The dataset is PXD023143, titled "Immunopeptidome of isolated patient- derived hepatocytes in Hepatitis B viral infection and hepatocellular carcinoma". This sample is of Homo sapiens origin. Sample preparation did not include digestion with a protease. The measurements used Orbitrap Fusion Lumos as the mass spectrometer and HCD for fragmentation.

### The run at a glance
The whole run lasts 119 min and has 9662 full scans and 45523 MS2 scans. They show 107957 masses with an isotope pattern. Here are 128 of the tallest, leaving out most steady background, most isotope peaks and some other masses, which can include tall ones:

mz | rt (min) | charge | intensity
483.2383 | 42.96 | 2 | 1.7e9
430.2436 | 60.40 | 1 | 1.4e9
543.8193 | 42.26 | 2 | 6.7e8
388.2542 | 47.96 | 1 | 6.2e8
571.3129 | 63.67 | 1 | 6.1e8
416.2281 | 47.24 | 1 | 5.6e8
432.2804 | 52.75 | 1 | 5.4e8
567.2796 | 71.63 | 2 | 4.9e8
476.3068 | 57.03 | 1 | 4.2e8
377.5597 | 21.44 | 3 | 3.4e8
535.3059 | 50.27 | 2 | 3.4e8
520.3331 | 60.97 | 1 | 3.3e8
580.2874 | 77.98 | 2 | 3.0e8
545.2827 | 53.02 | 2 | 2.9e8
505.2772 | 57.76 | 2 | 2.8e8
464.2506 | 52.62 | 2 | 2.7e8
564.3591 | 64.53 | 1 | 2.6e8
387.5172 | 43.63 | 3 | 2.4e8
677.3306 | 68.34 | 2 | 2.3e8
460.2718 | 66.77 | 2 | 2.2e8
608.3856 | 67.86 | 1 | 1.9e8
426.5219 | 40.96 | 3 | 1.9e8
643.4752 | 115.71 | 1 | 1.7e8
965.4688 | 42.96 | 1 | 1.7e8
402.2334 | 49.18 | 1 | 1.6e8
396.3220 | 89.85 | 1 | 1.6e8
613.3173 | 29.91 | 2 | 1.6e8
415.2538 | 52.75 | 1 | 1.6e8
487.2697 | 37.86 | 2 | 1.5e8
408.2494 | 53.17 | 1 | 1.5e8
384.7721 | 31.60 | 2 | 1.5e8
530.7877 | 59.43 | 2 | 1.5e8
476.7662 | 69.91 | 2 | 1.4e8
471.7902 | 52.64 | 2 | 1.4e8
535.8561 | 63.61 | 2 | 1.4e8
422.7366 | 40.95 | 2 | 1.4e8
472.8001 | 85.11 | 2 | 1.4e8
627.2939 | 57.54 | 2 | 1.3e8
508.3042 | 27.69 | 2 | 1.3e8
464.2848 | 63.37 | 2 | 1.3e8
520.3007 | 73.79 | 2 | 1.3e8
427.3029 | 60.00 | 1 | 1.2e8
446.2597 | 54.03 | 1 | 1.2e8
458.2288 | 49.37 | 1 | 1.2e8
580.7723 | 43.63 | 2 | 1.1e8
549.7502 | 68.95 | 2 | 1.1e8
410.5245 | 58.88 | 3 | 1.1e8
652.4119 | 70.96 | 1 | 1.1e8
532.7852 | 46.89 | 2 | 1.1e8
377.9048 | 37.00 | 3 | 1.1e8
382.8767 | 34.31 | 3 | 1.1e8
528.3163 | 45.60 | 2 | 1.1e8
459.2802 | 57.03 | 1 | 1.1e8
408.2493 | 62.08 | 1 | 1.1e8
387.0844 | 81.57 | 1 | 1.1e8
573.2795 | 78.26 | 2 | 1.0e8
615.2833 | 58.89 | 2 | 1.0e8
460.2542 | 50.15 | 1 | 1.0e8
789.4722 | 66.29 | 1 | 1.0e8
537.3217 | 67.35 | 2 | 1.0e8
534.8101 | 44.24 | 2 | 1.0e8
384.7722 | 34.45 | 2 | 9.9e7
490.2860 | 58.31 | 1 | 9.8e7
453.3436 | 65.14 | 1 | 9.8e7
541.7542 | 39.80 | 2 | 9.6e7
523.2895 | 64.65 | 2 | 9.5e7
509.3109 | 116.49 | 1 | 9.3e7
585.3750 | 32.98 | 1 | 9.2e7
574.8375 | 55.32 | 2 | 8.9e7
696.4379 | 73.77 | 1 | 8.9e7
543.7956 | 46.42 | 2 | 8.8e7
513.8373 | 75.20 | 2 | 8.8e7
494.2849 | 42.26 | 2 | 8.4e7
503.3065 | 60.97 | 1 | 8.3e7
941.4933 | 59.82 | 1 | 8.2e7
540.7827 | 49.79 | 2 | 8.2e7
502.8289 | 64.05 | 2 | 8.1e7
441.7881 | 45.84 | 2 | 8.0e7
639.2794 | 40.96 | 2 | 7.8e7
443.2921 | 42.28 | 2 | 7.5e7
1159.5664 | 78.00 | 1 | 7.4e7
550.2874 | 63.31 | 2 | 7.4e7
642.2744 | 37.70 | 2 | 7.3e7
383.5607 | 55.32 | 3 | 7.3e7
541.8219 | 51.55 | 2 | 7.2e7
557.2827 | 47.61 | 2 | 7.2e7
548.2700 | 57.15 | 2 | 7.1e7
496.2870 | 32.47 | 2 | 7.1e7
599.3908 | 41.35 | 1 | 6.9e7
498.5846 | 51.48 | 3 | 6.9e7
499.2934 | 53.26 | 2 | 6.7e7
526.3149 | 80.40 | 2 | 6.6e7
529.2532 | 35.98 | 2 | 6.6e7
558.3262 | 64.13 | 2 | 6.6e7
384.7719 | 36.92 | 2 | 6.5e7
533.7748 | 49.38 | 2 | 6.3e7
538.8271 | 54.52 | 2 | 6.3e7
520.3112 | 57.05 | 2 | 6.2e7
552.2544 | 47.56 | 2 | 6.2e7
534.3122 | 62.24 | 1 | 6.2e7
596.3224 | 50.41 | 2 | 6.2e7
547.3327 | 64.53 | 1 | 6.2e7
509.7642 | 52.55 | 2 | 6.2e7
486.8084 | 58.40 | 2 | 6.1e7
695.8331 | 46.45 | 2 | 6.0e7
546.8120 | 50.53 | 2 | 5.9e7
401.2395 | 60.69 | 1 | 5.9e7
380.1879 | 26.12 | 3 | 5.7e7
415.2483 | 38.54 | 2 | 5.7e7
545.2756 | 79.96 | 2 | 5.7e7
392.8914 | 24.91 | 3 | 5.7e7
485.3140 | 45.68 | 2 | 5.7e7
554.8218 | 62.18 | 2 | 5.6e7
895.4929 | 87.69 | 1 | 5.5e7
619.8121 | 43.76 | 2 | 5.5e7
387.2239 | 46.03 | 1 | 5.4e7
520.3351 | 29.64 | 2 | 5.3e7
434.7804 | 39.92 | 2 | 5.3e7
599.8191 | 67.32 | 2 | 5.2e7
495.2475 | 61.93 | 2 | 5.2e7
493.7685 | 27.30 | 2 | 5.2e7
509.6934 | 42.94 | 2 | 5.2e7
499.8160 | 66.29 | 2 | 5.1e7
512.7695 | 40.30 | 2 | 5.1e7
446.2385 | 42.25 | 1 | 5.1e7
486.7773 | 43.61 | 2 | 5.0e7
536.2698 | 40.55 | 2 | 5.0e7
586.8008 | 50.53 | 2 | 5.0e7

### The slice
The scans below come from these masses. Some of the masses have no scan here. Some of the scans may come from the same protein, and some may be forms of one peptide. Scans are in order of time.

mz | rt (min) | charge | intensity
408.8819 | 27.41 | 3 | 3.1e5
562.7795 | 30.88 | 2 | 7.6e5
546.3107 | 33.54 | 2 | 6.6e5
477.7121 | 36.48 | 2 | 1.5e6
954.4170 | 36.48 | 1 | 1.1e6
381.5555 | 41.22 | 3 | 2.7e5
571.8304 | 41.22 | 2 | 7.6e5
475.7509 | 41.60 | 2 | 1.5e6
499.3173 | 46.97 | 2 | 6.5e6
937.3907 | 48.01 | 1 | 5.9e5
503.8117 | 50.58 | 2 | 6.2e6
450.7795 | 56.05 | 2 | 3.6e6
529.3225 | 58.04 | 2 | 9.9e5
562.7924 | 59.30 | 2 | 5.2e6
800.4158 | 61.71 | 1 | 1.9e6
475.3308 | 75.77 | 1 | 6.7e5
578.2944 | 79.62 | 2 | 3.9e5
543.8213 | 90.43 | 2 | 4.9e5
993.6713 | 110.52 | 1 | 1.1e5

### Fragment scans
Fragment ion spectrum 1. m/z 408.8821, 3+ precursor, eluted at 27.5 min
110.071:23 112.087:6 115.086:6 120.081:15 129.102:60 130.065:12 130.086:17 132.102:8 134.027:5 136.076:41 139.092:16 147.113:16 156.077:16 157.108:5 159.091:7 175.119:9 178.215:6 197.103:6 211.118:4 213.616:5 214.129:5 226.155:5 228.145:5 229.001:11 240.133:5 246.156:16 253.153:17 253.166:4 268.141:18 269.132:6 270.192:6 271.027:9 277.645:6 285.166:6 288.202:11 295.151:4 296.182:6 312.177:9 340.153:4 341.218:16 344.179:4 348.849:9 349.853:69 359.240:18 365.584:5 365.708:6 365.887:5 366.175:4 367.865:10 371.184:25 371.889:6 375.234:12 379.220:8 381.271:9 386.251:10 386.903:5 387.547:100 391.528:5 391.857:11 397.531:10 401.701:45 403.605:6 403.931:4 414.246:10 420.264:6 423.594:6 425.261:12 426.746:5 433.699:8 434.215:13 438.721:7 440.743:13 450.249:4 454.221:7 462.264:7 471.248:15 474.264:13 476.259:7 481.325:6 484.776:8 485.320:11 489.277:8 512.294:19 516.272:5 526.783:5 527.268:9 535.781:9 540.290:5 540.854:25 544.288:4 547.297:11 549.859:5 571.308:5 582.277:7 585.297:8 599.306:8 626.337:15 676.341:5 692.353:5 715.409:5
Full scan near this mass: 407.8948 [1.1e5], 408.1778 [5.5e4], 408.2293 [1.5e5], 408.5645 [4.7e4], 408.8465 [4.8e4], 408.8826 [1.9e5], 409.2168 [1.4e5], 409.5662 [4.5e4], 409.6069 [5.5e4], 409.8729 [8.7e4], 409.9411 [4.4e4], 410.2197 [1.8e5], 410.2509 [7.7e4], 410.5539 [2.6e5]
What it could be:
#1 QRWQNSLRH: likely, 65%
#2 QRWQNSIRH: long shot, 20%
These differ only by I and L, which have the same mass.
Marked peaks under the best match:
m/z 110.071: H immonium
m/z 112.087: R-NH3 immonium
m/z 156.077: y1
m/z 159.091: W immonium
m/z 268.141: b2-NH3
m/z 285.166: b2
m/z 295.151: y2-NH3
m/z 312.177: y2
m/z 425.261: y3
m/z 454.221: b3-NH3
m/z 471.248: b3
m/z 512.294: y4
m/z 571.308: a4
m/z 582.277: b4-NH3
m/z 599.306: b4
m/z 626.337: y5

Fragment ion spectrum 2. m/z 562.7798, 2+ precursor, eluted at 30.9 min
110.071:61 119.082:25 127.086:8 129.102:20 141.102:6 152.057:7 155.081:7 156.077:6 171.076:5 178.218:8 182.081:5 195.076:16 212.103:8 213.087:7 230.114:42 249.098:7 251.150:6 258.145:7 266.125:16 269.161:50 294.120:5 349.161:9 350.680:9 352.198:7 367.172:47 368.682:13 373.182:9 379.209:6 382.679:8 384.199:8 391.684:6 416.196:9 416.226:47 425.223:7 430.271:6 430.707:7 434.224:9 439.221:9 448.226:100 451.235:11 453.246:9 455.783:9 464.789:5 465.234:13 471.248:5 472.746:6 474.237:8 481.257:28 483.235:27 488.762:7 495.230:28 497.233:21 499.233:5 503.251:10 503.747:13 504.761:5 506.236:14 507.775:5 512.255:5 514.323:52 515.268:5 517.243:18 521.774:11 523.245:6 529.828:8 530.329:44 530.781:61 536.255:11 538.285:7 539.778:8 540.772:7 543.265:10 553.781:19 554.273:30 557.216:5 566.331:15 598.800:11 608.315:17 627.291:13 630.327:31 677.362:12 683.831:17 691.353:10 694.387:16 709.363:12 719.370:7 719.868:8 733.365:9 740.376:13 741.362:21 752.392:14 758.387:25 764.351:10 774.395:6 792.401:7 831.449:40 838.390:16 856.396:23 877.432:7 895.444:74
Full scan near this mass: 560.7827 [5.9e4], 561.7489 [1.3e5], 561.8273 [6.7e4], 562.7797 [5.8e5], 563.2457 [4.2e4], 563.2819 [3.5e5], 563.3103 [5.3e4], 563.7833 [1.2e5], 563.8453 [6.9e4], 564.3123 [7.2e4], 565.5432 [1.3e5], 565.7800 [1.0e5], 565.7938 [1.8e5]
What it could be:
#1 TQHQLTM[Oxidation]HI: near certain, 99%
Marked peaks:
m/z 110.071: H immonium
m/z 212.103: b2-H2O
m/z 213.087: b2-NH3
m/z 230.114: b2
m/z 251.150: y2-H2O
m/z 266.125: int. QH
m/z 269.161: y2
m/z 349.161: b3-H2O
m/z 352.198: y3-CH4SO
m/z 367.172: b3
m/z 379.209: int. HQL
m/z 416.196: y3
m/z 416.226: y7-CH4SO 2+
m/z 439.221: y7-H2O 2+
m/z 448.226: y7 2+
m/z 453.246: y4-CH4SO
m/z 495.230: b4
m/z 497.233: b8 2+
m/z 499.233: y4-H2O
m/z 503.251: y8-H2O 2+
m/z 503.747: y8-NH3 2+
m/z 512.255: y8 2+
m/z 517.243: y4
m/z 530.781: parent-CH4SO 2+
m/z 566.331: y5-CH4SO
m/z 608.315: b5
m/z 630.327: y5
m/z 691.353: b6-H2O
m/z 694.387: y6-CH4SO
m/z 709.363: b6
m/z 740.376: y6-H2O
m/z 741.362: y6-NH3
m/z 758.387: y6
m/z 792.401: b7-CH4SO
m/z 831.449: y7-CH4SO
m/z 838.390: b7-H2O
m/z 856.396: b7
m/z 877.432: y7-H2O
m/z 895.444: y7

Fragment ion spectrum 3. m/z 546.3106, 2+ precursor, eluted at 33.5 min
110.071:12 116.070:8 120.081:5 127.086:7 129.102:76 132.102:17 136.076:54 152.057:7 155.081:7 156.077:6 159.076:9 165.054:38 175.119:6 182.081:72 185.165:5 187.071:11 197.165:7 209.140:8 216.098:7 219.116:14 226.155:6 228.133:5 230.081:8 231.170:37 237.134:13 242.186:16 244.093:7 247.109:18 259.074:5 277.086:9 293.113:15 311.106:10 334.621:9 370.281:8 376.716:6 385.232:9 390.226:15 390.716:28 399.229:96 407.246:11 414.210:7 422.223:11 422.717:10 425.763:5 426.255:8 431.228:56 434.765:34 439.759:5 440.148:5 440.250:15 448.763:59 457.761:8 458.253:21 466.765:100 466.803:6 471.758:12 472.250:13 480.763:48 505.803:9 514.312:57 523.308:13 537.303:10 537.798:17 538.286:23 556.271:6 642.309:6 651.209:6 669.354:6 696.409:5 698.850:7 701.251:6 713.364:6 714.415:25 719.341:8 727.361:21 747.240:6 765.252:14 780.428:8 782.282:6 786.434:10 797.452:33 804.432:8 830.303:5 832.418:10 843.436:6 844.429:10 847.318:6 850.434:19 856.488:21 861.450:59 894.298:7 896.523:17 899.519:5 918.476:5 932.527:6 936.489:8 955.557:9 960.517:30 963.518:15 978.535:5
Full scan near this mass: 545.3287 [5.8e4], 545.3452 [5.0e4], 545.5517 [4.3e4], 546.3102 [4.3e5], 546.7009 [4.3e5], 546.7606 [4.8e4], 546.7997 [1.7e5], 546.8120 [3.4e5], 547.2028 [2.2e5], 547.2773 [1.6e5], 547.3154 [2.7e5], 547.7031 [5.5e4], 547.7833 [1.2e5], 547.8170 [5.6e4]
What it could be:
#1 KLKNTEM[Oxidation]VI: near certain, 99%
Marked peaks:
m/z 132.102: y1
m/z 231.170: y2
m/z 242.186: b2
m/z 370.281: b3
m/z 422.223: b7-H2O 2+
m/z 422.717: b7-NH3 2+
m/z 431.228: b7 2+
m/z 471.758: b8-H2O 2+
m/z 472.250: b8-NH3 2+
m/z 480.763: b8 2+
m/z 514.312: parent-CH4SO 2+
m/z 537.303: parent-H2O 2+
m/z 537.798: parent-NH3 2+
m/z 696.409: b6-H2O
m/z 714.415: b6
m/z 786.434: y7-CH4SO
m/z 797.452: b7-CH4SO
m/z 832.418: y7-H2O
m/z 843.436: b7-H2O
m/z 844.429: b7-NH3
m/z 850.434: y7
m/z 861.450: b7
m/z 896.523: b8-CH4SO
m/z 899.519: y8-CH4SO
m/z 932.527: a8
m/z 960.517: b8
m/z 963.518: y8

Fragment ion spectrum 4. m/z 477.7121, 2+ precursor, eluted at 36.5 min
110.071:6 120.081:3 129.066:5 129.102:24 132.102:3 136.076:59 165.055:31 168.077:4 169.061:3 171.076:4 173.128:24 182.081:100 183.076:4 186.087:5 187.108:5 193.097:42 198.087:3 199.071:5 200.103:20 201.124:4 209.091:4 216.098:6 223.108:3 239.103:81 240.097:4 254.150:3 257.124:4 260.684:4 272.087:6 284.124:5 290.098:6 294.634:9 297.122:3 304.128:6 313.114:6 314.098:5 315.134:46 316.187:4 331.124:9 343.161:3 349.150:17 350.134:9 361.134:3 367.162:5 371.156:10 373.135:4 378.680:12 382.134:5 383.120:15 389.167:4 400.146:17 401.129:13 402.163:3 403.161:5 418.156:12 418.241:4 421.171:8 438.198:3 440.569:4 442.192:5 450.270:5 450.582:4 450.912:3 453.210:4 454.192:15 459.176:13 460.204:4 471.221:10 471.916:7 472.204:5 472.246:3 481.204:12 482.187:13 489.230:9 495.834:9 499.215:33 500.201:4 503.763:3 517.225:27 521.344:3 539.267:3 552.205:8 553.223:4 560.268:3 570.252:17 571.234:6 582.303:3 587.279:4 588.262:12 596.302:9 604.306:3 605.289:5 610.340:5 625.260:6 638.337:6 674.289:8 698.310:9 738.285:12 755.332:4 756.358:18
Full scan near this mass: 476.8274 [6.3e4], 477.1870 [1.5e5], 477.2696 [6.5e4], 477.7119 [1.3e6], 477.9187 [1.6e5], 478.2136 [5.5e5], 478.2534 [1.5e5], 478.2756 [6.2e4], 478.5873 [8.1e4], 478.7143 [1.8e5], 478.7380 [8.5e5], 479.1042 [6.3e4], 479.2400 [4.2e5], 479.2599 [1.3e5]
What it could be:
#1 QSDSVAQGY: near certain, 99%
Marked peaks:
m/z 136.076: Y immonium
m/z 182.081: y1
m/z 186.087: int. QG
m/z 187.108: int. SV
m/z 198.087: b2-H2O
m/z 199.071: b2-NH3
m/z 200.103: int. AQ
m/z 216.098: b2
m/z 239.103: y2
m/z 257.124: int. AQG
m/z 272.087: int. SDS-H2O
m/z 290.098: int. SDS
m/z 313.114: b3-H2O
m/z 314.098: b3-NH3
m/z 331.124: b3
m/z 349.150: y3-H2O
m/z 350.134: y3-NH3
m/z 367.162: y3
m/z 389.167: int. SDSV
m/z 400.146: b4-H2O
m/z 401.129: b4-NH3
m/z 418.156: b4
m/z 421.171: y4-NH3
m/z 438.198: y4
m/z 489.230: a5
m/z 499.215: b5-H2O
m/z 500.201: b5-NH3
m/z 517.225: b5
m/z 560.268: a6
m/z 570.252: b6-H2O
m/z 571.234: b6-NH3
m/z 588.262: b6
m/z 698.310: b7-H2O
m/z 755.332: b8-H2O

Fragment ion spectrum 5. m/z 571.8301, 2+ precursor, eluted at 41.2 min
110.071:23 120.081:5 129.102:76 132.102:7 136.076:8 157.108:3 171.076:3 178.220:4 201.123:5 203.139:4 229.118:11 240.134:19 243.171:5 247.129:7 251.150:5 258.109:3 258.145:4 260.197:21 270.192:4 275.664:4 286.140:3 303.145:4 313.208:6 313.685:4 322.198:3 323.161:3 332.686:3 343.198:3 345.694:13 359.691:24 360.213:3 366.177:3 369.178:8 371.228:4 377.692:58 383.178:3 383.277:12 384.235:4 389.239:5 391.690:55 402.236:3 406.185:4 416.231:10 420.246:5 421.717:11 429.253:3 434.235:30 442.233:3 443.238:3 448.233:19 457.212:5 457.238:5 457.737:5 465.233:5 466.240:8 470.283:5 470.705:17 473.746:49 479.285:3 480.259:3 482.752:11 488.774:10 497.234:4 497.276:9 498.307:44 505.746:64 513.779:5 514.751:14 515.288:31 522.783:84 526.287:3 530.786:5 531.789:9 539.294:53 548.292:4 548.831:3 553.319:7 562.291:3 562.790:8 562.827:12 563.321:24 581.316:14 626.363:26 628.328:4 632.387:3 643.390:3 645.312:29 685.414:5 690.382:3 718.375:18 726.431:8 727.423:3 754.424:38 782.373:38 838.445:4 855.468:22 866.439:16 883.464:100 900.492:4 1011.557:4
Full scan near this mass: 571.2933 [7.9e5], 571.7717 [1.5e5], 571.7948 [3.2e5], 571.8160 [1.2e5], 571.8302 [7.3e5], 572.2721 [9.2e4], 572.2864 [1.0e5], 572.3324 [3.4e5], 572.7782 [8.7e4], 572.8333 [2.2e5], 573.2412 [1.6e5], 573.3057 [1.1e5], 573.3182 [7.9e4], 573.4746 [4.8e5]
What it could be:
#1 RLLDQQEKL: near certain, 99%
Marked peaks:
m/z 132.102: y1
m/z 243.171: y2-NH3
m/z 260.197: y2
m/z 270.192: b2
m/z 313.685: b5 2+
m/z 371.228: y3-H2O
m/z 383.277: b3
m/z 389.239: y3
m/z 442.233: b7 2+
m/z 497.276: b8-H2O 2+
m/z 498.307: b4
m/z 562.827: parent-H2O 2+
m/z 563.321: parent-NH3 2+
m/z 626.363: b5
m/z 628.328: y5-NH3
m/z 726.431: a6
m/z 754.424: b6
m/z 855.468: a7
m/z 866.439: b7-NH3
m/z 883.464: b7
m/z 1011.557: b8
Apparently also in the isolation window: RINNM[Oxidation]HLDI, charge 2, m/z 571.29; its peaks: y2 247.129, y3 360.213, b3 384.235, b5 645.312, b6 782.373

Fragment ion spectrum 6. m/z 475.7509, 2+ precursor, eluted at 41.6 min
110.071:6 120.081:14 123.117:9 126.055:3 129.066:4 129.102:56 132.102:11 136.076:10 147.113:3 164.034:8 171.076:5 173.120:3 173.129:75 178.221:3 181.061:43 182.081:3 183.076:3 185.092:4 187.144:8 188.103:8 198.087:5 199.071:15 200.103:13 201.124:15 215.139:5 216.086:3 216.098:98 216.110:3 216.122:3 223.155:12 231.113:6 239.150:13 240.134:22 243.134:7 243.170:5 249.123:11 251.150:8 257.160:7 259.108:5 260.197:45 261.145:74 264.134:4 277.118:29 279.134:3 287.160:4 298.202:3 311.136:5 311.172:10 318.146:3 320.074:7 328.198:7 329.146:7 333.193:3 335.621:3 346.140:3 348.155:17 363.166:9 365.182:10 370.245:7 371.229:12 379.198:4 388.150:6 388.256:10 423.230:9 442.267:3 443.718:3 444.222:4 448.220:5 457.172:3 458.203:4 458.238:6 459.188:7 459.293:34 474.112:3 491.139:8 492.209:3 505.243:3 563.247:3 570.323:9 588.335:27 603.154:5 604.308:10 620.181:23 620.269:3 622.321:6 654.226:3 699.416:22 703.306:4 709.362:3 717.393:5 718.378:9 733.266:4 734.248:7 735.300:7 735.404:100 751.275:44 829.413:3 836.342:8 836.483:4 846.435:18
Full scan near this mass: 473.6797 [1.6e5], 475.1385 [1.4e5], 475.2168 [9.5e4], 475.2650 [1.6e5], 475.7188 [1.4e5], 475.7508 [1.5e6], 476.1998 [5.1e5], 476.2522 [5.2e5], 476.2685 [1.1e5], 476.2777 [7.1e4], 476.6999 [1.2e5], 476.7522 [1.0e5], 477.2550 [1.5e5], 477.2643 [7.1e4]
What it could be:
#1 SQFEAQKI: near certain, 99%
Marked peaks:
m/z 120.081: F immonium
m/z 132.102: y1
m/z 188.103: a2
m/z 198.087: b2-H2O
m/z 199.071: b2-NH3
m/z 216.098: b2
m/z 243.170: y2-NH3
m/z 260.197: y2
m/z 311.136: int. EAQ-H2O
m/z 328.198: int. AQK
m/z 329.146: int. EAQ
m/z 346.140: b3-NH3
m/z 348.155: int. FEA
m/z 363.166: b3
m/z 370.245: y3-H2O
m/z 371.229: y3-NH3
m/z 388.256: y3
m/z 423.230: y7-H2O 2+
m/z 442.267: y4-NH3
m/z 459.293: y4
m/z 492.209: b4
m/z 563.247: b5
m/z 570.323: y5-H2O
m/z 588.335: y5
m/z 717.393: y6-H2O
m/z 718.378: y6-NH3
m/z 735.404: y6
m/z 846.435: y7-NH3

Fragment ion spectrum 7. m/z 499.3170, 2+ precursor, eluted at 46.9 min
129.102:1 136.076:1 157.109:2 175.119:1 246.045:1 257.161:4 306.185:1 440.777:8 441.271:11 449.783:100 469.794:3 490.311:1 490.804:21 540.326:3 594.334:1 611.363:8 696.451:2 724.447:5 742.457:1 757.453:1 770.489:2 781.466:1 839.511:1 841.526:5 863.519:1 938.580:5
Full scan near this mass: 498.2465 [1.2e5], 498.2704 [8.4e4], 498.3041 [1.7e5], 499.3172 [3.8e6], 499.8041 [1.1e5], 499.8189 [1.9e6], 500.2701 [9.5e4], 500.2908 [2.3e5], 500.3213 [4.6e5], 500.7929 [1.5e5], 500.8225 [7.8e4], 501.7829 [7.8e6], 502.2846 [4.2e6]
What it could be:
#1 RAAQLAIRV: near certain, 99%
Marked peaks:
m/z 257.161: y2-NH3
m/z 306.185: b6 2+
m/z 440.777: b8 2+
m/z 490.311: parent-H2O 2+
m/z 490.804: parent-NH3 2+
m/z 540.326: b5
m/z 594.334: b6-NH3
m/z 611.363: b6
m/z 696.451: a7
m/z 724.447: b7
m/z 770.489: y7
m/z 841.526: y8
m/z 863.519: b8-NH3

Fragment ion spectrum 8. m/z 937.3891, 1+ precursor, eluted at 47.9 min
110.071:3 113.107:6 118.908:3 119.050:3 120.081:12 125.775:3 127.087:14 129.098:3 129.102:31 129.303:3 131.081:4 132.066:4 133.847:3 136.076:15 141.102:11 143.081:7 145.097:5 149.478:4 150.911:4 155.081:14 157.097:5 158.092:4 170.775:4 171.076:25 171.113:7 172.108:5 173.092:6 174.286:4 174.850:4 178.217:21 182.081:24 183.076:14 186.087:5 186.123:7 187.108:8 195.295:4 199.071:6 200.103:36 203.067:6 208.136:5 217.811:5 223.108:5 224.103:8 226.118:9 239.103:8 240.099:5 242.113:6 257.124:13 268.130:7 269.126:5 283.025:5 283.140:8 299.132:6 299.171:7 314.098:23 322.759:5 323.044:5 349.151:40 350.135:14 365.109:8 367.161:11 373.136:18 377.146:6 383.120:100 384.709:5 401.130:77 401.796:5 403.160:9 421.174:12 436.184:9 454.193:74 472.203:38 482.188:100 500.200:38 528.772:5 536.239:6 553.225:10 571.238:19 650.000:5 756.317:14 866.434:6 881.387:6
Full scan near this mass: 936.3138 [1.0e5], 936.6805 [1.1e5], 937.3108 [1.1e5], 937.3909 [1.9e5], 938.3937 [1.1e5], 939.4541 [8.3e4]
Against scan 4, the neutral mass is about 17.03 Da lighter. Recurring here: that scan's y1, y2 and y3. Shifted by that mass: that scan's b2 to 199.071, b3 to 314.098, b4 to 401.130, b5 to 500.200, b6 to 571.238.
What it could be:
#1 [Gln->pyro-Glu]-QSDSVAQGY: near certain, 99%
Marked peaks:
m/z 136.076: Y immonium
m/z 158.092: int. QG-CO
m/z 171.076: a2
m/z 171.113: int. VA
m/z 172.108: int. AQ-CO
m/z 182.081: y1
m/z 186.087: int. QG
m/z 187.108: int. SV
m/z 199.071: b2
m/z 200.103: int. AQ
m/z 203.067: int. SD
m/z 239.103: y2
m/z 257.124: int. AQG
m/z 299.171: int. VAQ
m/z 314.098: b3
m/z 349.151: y3-H2O
m/z 367.161: y3
m/z 373.136: a4
m/z 383.120: b4-H2O
m/z 401.130: b4
m/z 421.174: y4-NH3
m/z 472.203: a5
m/z 482.188: b5-H2O
m/z 500.200: b5
m/z 553.225: b6-H2O
m/z 571.238: b6
m/z 756.317: b8

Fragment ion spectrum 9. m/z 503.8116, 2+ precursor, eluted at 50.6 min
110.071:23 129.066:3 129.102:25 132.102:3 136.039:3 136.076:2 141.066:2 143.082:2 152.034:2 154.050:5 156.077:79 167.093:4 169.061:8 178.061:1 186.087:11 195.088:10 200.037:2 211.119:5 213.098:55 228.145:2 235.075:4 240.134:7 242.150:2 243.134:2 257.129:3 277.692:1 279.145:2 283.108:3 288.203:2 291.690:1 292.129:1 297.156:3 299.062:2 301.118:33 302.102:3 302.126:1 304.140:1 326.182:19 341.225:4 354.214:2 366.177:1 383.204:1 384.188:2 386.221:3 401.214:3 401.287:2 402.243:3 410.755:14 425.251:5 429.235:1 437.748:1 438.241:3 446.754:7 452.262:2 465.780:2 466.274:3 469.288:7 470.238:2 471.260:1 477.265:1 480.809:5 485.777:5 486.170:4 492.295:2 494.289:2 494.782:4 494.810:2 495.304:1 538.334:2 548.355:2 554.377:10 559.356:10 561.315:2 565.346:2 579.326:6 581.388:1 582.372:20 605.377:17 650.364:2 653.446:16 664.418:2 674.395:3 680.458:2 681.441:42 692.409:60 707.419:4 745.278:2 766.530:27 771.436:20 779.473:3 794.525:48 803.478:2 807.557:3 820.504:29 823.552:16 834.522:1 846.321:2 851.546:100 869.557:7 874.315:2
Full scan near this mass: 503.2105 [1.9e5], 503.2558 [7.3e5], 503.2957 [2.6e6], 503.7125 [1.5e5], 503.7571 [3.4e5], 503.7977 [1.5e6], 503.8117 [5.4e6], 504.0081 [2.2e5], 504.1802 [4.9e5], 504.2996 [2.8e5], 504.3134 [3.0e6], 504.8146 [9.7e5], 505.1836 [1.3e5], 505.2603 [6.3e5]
What it could be:
#1 ARLQIVLGH: near certain, 99%
Marked peaks:
m/z 110.071: H immonium
m/z 156.077: y1
m/z 195.088: y2-H2O
m/z 211.119: b2-NH3
m/z 213.098: y2
m/z 228.145: b2
m/z 242.150: int. LQ
m/z 291.690: b5 2+
m/z 326.182: y3
m/z 425.251: y4
m/z 452.262: b4-NH3
m/z 469.288: b4
m/z 494.810: parent-H2O 2+
m/z 538.334: y5
m/z 554.377: a5
m/z 565.346: b5-NH3
m/z 582.372: b5
m/z 653.446: a6
m/z 664.418: b6-NH3
m/z 681.441: b6
m/z 766.530: a7
m/z 779.473: y7
m/z 794.525: b7
m/z 823.552: a8
m/z 834.522: b8-NH3
m/z 851.546: b8

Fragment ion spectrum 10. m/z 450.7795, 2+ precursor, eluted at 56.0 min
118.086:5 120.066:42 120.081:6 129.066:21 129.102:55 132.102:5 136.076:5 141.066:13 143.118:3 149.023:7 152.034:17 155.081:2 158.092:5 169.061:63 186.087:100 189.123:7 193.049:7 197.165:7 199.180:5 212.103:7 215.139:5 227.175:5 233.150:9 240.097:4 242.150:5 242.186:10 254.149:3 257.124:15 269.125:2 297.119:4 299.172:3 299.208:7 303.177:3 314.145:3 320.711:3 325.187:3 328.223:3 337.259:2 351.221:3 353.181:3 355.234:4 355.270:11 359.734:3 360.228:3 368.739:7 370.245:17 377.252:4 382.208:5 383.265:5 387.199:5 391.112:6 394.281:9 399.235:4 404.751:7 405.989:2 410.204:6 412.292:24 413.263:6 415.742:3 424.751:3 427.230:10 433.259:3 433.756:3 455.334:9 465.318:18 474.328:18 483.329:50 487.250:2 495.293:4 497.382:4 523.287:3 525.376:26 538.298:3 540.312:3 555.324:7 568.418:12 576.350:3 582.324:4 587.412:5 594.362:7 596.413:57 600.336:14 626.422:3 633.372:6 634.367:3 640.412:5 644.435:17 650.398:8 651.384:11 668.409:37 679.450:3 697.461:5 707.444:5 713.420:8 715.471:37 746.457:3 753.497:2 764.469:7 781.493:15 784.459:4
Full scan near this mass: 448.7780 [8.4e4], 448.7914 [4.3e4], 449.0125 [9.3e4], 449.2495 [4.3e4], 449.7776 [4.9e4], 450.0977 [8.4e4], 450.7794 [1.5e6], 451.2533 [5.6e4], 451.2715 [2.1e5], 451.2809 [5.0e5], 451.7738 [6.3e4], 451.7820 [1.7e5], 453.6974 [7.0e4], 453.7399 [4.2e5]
What it could be:
#1 GQAGLKLLT: near certain, 99%
Marked peaks:
m/z 120.066: y1
m/z 129.066: int. AG
m/z 158.092: a2
m/z 169.061: b2-NH3
m/z 186.087: b2
m/z 199.180: int. LL-CO
m/z 215.139: y2-H2O
m/z 227.175: int. LL
m/z 233.150: y2
m/z 240.097: b3-NH3
m/z 242.150: int. AGL
m/z 242.186: int. LK
m/z 257.124: b3
m/z 297.119: b4-NH3
m/z 299.208: int. GLK
m/z 314.145: b4
m/z 328.223: y3-H2O
m/z 355.270: int. LKL
m/z 370.245: int. AGLK
m/z 399.235: a5
m/z 410.204: b5-NH3
m/z 412.292: int. GLKL
m/z 413.263: y8-H2O 2+
m/z 427.230: b5
m/z 474.328: y4
m/z 538.298: b6-NH3
m/z 555.324: b6
m/z 587.412: y5
m/z 626.422: y6-H2O
m/z 640.412: a7
m/z 644.435: y6
m/z 650.398: b7-H2O
m/z 651.384: b7-NH3
m/z 668.409: b7
m/z 697.461: y7-H2O
m/z 715.471: y7
m/z 753.497: a8
m/z 764.469: b8-NH3
m/z 781.493: b8

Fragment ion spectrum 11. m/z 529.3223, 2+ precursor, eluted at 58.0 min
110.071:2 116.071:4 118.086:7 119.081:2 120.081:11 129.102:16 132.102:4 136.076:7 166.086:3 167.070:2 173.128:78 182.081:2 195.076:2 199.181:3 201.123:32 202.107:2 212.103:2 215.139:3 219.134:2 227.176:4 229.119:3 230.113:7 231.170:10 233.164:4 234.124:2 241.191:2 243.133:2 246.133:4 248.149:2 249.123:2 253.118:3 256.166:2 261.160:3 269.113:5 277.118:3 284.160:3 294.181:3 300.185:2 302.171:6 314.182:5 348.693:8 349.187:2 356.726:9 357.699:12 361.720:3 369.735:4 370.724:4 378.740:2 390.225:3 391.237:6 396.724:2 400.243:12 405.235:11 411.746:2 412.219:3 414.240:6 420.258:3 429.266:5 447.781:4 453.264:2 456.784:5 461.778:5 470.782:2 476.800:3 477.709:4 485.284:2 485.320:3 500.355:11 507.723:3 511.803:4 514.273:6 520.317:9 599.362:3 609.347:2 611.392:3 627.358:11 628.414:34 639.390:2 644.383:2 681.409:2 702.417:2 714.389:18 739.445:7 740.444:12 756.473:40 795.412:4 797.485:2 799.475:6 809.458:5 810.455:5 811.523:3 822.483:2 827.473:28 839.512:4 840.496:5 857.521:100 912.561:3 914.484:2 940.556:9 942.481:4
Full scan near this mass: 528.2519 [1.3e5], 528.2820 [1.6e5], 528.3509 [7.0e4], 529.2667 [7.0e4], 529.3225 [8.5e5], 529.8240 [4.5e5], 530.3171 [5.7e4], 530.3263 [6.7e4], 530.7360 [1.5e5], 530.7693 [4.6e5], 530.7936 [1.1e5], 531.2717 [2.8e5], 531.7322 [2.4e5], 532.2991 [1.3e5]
What it could be:
#1 SLTQQRLLV: near certain, 99%
Marked peaks:
m/z 118.086: y1
m/z 173.128: a2
m/z 199.181: int. LL-CO
m/z 201.123: b2
m/z 212.103: int. TQ-H2O
m/z 215.139: int. LT
m/z 227.176: int. LL
m/z 230.113: int. TQ
m/z 231.170: y2
m/z 284.160: b3-H2O
m/z 302.171: b3
m/z 348.693: b6-H2O 2+
m/z 349.187: b6-NH3 2+
m/z 357.699: b6 2+
m/z 378.740: y6 2+
m/z 405.235: b7-H2O 2+
m/z 412.219: b4-H2O
m/z 414.240: b7 2+
m/z 420.258: y7-H2O 2+
m/z 429.266: y7 2+
m/z 461.778: b8-H2O 2+
m/z 470.782: b8 2+
m/z 476.800: y8-H2O 2+
m/z 500.355: y4
m/z 514.273: int. TQQR
m/z 520.317: parent-H2O 2+
m/z 611.392: y5-NH3
m/z 628.414: y5
m/z 714.389: b6
m/z 739.445: y6-NH3
m/z 756.473: y6
m/z 799.475: a7
m/z 809.458: b7-H2O
m/z 827.473: b7
m/z 839.512: y7-H2O
m/z 840.496: y7-NH3
m/z 857.521: y7
m/z 912.561: a8
m/z 940.556: b8

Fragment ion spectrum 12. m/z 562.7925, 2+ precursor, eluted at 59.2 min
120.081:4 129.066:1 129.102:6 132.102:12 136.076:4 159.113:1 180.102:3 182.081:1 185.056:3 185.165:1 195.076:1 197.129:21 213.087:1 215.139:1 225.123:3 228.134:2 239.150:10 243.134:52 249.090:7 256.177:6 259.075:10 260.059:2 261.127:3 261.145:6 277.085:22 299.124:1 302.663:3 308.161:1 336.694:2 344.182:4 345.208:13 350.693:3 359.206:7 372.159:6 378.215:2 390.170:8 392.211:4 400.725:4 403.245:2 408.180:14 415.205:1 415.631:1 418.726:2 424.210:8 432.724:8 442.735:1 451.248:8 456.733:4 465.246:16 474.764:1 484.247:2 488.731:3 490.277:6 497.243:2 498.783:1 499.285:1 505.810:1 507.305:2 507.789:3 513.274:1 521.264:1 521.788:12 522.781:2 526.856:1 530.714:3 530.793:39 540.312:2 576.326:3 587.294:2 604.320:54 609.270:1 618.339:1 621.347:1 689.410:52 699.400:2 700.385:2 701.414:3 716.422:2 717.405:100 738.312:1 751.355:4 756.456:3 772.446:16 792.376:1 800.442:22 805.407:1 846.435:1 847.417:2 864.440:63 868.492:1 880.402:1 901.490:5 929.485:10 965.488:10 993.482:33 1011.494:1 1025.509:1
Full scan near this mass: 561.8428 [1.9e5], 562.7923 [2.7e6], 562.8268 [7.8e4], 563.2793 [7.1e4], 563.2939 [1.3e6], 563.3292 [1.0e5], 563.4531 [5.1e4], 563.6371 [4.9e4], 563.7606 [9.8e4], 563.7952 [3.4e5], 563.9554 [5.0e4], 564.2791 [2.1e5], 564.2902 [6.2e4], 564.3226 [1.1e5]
What it could be:
#1 VRFSNIM[Oxidation]EI: near certain, 99%
Marked peaks:
m/z 120.081: F immonium
m/z 132.102: y1
m/z 228.134: int. NI
m/z 239.150: b2-NH3
m/z 243.134: y2-H2O
m/z 249.090: int. M[Oxidation]E-CO
m/z 256.177: b2
m/z 259.075: int. M[Oxidation]E-H2O
m/z 261.127: int. IM[Oxidation]
m/z 261.145: y2
m/z 277.085: int. M[Oxidation]E
m/z 302.663: b5 2+
m/z 344.182: y3-CH4SO
m/z 350.693: b6-NH3 2+
m/z 359.206: b6 2+
m/z 390.170: y3-H2O
m/z 403.245: b3
m/z 408.180: y3
m/z 424.210: b7-NH3 2+
m/z 432.724: b7 2+
m/z 488.731: b8-NH3 2+
m/z 490.277: b4
m/z 497.243: b8 2+
m/z 521.264: y4
m/z 530.793: parent-CH4SO 2+
m/z 576.326: a5
m/z 587.294: b5-NH3
m/z 604.320: b5
m/z 689.410: a6
m/z 699.400: b6-H2O
m/z 717.405: b6
m/z 800.442: b7-CH4SO
m/z 805.407: y7-CH4SO
m/z 846.435: b7-H2O
m/z 847.417: b7-NH3
m/z 864.440: b7
m/z 929.485: b8-CH4SO
m/z 965.488: a8
m/z 993.482: b8
m/z 1025.509: y8

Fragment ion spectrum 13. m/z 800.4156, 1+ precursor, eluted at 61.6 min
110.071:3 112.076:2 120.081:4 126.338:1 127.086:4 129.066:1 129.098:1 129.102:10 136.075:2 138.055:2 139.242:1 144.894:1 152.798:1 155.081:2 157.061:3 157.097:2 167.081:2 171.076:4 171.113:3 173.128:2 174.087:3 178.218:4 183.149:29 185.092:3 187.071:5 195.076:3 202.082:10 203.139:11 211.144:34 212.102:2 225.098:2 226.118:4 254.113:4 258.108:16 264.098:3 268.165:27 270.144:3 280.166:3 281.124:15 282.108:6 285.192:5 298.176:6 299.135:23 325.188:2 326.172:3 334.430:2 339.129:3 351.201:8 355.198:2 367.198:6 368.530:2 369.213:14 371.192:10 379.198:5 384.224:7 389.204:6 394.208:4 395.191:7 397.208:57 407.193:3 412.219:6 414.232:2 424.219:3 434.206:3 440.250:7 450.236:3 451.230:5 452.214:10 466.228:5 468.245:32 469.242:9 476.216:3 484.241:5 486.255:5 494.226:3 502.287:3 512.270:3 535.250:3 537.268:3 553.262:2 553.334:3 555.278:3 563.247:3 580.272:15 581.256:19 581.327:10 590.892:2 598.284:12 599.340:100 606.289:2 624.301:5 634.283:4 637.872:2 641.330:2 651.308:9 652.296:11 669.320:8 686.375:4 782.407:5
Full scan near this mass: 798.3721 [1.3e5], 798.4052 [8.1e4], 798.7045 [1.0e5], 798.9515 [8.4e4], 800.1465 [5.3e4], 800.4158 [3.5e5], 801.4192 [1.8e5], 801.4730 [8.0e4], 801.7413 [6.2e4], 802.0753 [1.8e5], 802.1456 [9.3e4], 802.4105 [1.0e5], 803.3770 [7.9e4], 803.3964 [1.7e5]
What it could be:
#1 NSPLGEAL: near certain, 99%
Marked peaks:
m/z 157.097: int. SP-CO
m/z 167.081: int. SP-H2O
m/z 171.113: int. LG
m/z 174.087: a2
m/z 183.149: int. PL-CO
m/z 185.092: int. SP
m/z 187.071: int. GE
m/z 202.082: b2
m/z 203.139: y2
m/z 211.144: int. PL
m/z 258.108: int. GEA
m/z 268.165: int. PLG
m/z 280.166: int. SPL-H2O
m/z 298.176: int. SPL
m/z 299.135: b3
m/z 355.198: int. SPLG
m/z 371.192: y4-H2O
m/z 384.224: a4
m/z 389.204: y4
m/z 394.208: b4-H2O
m/z 395.191: b4-NH3
m/z 397.208: int. PLGE
m/z 412.219: b4
m/z 451.230: b5-H2O
m/z 452.214: b5-NH3
m/z 468.245: int. PLGEA
m/z 469.242: b5
m/z 502.287: y5
m/z 580.272: b6-H2O
m/z 581.256: b6-NH3
m/z 581.327: y6-H2O
m/z 598.284: b6
m/z 599.340: y6
m/z 641.330: a7
m/z 651.308: b7-H2O
m/z 652.296: b7-NH3
m/z 669.320: b7
m/z 686.375: y7
m/z 782.407: parent-H2O

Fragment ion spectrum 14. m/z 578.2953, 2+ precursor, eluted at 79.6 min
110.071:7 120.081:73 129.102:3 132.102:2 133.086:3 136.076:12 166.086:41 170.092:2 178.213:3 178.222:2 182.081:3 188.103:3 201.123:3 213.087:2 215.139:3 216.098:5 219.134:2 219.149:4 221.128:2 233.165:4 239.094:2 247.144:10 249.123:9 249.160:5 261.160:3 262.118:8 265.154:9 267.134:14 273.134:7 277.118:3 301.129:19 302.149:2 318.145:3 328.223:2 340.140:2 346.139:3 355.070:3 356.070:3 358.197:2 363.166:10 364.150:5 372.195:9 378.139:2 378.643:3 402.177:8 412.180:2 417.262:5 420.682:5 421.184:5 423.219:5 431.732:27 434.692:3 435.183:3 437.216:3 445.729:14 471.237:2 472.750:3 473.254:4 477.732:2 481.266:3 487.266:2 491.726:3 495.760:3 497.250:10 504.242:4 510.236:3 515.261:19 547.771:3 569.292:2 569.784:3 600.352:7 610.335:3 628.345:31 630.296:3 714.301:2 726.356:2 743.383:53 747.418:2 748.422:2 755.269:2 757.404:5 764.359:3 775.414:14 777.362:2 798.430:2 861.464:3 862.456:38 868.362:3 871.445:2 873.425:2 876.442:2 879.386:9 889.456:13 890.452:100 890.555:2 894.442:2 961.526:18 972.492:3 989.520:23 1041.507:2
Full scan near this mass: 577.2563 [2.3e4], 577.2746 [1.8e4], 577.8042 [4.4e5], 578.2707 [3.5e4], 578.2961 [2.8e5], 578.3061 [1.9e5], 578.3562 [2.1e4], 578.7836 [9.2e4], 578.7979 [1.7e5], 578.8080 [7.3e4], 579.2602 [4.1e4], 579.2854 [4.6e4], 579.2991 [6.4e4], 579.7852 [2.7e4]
What it could be:
#1 HYTIIFNTF: near certain, 99%
Marked peaks:
m/z 110.071: H immonium
m/z 120.081: F immonium
m/z 136.076: Y immonium
m/z 166.086: y1
m/z 249.123: y2-H2O
m/z 267.134: y2
m/z 273.134: a2
m/z 301.129: b2
m/z 328.223: int. TII
m/z 363.166: y3-H2O
m/z 364.150: y3-NH3
m/z 402.177: b3
m/z 487.266: a4
m/z 495.760: b8 2+
m/z 497.250: b4-H2O
m/z 510.236: y4-H2O
m/z 515.261: b4
m/z 569.292: parent-H2O 2+
m/z 569.784: parent-NH3 2+
m/z 600.352: a5
m/z 610.335: b5-H2O
m/z 628.345: b5
m/z 747.418: a6
m/z 757.404: b6-H2O
m/z 775.414: b6
m/z 861.464: a7
m/z 871.445: b7-H2O
m/z 889.456: b7
m/z 972.492: b8-H2O

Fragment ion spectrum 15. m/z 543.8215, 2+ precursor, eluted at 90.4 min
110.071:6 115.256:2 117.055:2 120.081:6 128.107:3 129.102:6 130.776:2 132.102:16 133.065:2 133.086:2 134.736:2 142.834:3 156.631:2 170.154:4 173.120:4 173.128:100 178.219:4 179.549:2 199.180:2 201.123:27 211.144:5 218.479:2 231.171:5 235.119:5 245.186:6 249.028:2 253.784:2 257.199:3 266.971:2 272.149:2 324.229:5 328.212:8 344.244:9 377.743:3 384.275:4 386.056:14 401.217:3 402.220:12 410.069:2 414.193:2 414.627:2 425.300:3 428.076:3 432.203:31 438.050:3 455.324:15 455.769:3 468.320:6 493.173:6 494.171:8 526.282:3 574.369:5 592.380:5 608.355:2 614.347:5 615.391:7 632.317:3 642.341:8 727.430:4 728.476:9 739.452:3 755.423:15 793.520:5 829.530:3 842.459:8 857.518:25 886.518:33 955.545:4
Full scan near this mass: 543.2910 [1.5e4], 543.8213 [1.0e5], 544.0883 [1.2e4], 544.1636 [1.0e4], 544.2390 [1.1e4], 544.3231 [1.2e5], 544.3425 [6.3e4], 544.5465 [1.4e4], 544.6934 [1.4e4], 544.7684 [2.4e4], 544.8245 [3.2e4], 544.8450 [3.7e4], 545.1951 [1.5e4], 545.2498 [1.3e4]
What it could be:
#1 TVFFHPLLI: near certain, 99%
Marked peaks:
m/z 110.071: H immonium
m/z 120.081: F immonium
m/z 132.102: y1
m/z 173.128: a2
m/z 201.123: b2
m/z 211.144: int. PL
m/z 235.119: int. HP
m/z 245.186: y2
m/z 324.229: int. PLL
m/z 432.203: int. FFH
m/z 455.324: y4
m/z 592.380: y5
m/z 632.317: b5
m/z 739.452: y6
m/z 842.459: b7
m/z 886.518: y7
m/z 955.545: b8

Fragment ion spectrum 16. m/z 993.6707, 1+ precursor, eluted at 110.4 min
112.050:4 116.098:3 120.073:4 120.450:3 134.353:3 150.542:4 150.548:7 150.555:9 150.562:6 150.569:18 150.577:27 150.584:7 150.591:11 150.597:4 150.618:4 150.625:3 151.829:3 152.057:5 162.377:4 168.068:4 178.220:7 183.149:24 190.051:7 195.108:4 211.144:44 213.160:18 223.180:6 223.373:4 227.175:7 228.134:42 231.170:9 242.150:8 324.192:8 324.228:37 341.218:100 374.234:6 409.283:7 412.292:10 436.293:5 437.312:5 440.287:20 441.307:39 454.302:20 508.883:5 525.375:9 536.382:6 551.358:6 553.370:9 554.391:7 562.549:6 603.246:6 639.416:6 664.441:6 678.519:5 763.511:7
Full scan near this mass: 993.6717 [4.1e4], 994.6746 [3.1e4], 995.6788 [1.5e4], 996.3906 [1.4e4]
What it could be:
#1 VQLVLPLLV: near certain, 99%
Marked peaks:
m/z 213.160: y2-H2O
m/z 228.134: b2
m/z 231.170: y2
m/z 324.228: int. LPL
m/z 341.218: b3
m/z 412.292: a4
m/z 437.312: int. LPLL
m/z 440.287: b4
m/z 441.307: y4
m/z 454.302: int. QLVL
m/z 525.375: a5
m/z 553.370: b5
m/z 554.391: y5
m/z 763.511: b7

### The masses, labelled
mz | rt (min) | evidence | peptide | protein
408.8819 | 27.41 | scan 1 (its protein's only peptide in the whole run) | QRWQNSLRH (I or L uncertain) | FOXB2 (or a close relative) (rests on one peptide)
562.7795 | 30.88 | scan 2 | TQHQLTM[Oxidation]HI | RREB1
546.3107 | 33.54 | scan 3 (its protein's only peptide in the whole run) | KLKNTEM[Oxidation]VI | ANAPC5 (rests on one peptide)
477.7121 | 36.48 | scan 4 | QSDSVAQGY | IDH1
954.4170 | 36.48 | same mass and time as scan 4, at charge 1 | QSDSVAQGY | IDH1
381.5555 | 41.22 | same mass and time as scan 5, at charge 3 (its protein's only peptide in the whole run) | RLLDQQEKL | SLC38A10 (rests on one peptide)
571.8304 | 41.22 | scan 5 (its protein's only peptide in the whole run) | RLLDQQEKL | SLC38A10 (rests on one peptide)
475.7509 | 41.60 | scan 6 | SQFEAQKI | IDH1
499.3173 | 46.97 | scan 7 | RAAQLAIRV | RPL32
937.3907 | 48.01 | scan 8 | [Gln->pyro-Glu]-QSDSVAQGY | IDH1
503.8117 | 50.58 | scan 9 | ARLQIVLGH | PHYH
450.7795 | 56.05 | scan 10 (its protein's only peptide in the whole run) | GQAGLKLLT | LINC00269 (rests on one peptide)
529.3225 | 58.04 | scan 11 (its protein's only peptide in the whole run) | SLTQQRLLV | RNF146 (rests on one peptide)
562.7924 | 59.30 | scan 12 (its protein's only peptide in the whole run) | VRFSNIM[Oxidation]EI | SLC35F5 (rests on one peptide)
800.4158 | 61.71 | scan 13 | NSPLGEAL | OCIAD1
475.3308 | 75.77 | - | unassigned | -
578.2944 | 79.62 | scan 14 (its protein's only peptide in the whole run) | HYTIIFNTF | ATP2B3 (or a close relative) (rests on one peptide)
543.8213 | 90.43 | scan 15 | TVFFHPLLI | PHYH
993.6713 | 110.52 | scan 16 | VQLVLPLLV | CHPF2

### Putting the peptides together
- Scans 4, 6 and 8: 2 peptides of Isocitrate dehydrogenase [NADP] cytoplasmic (IDH1, O75874). These scans cover residues 237-244 and 277-285 of its 414 residues.
- Scans 9 and 15: 2 peptides of Phytanoyl-CoA dioxygenase, peroxisomal (PHYH, O14832). These scans cover residues 8-16 and 255-263 of its 338 residues.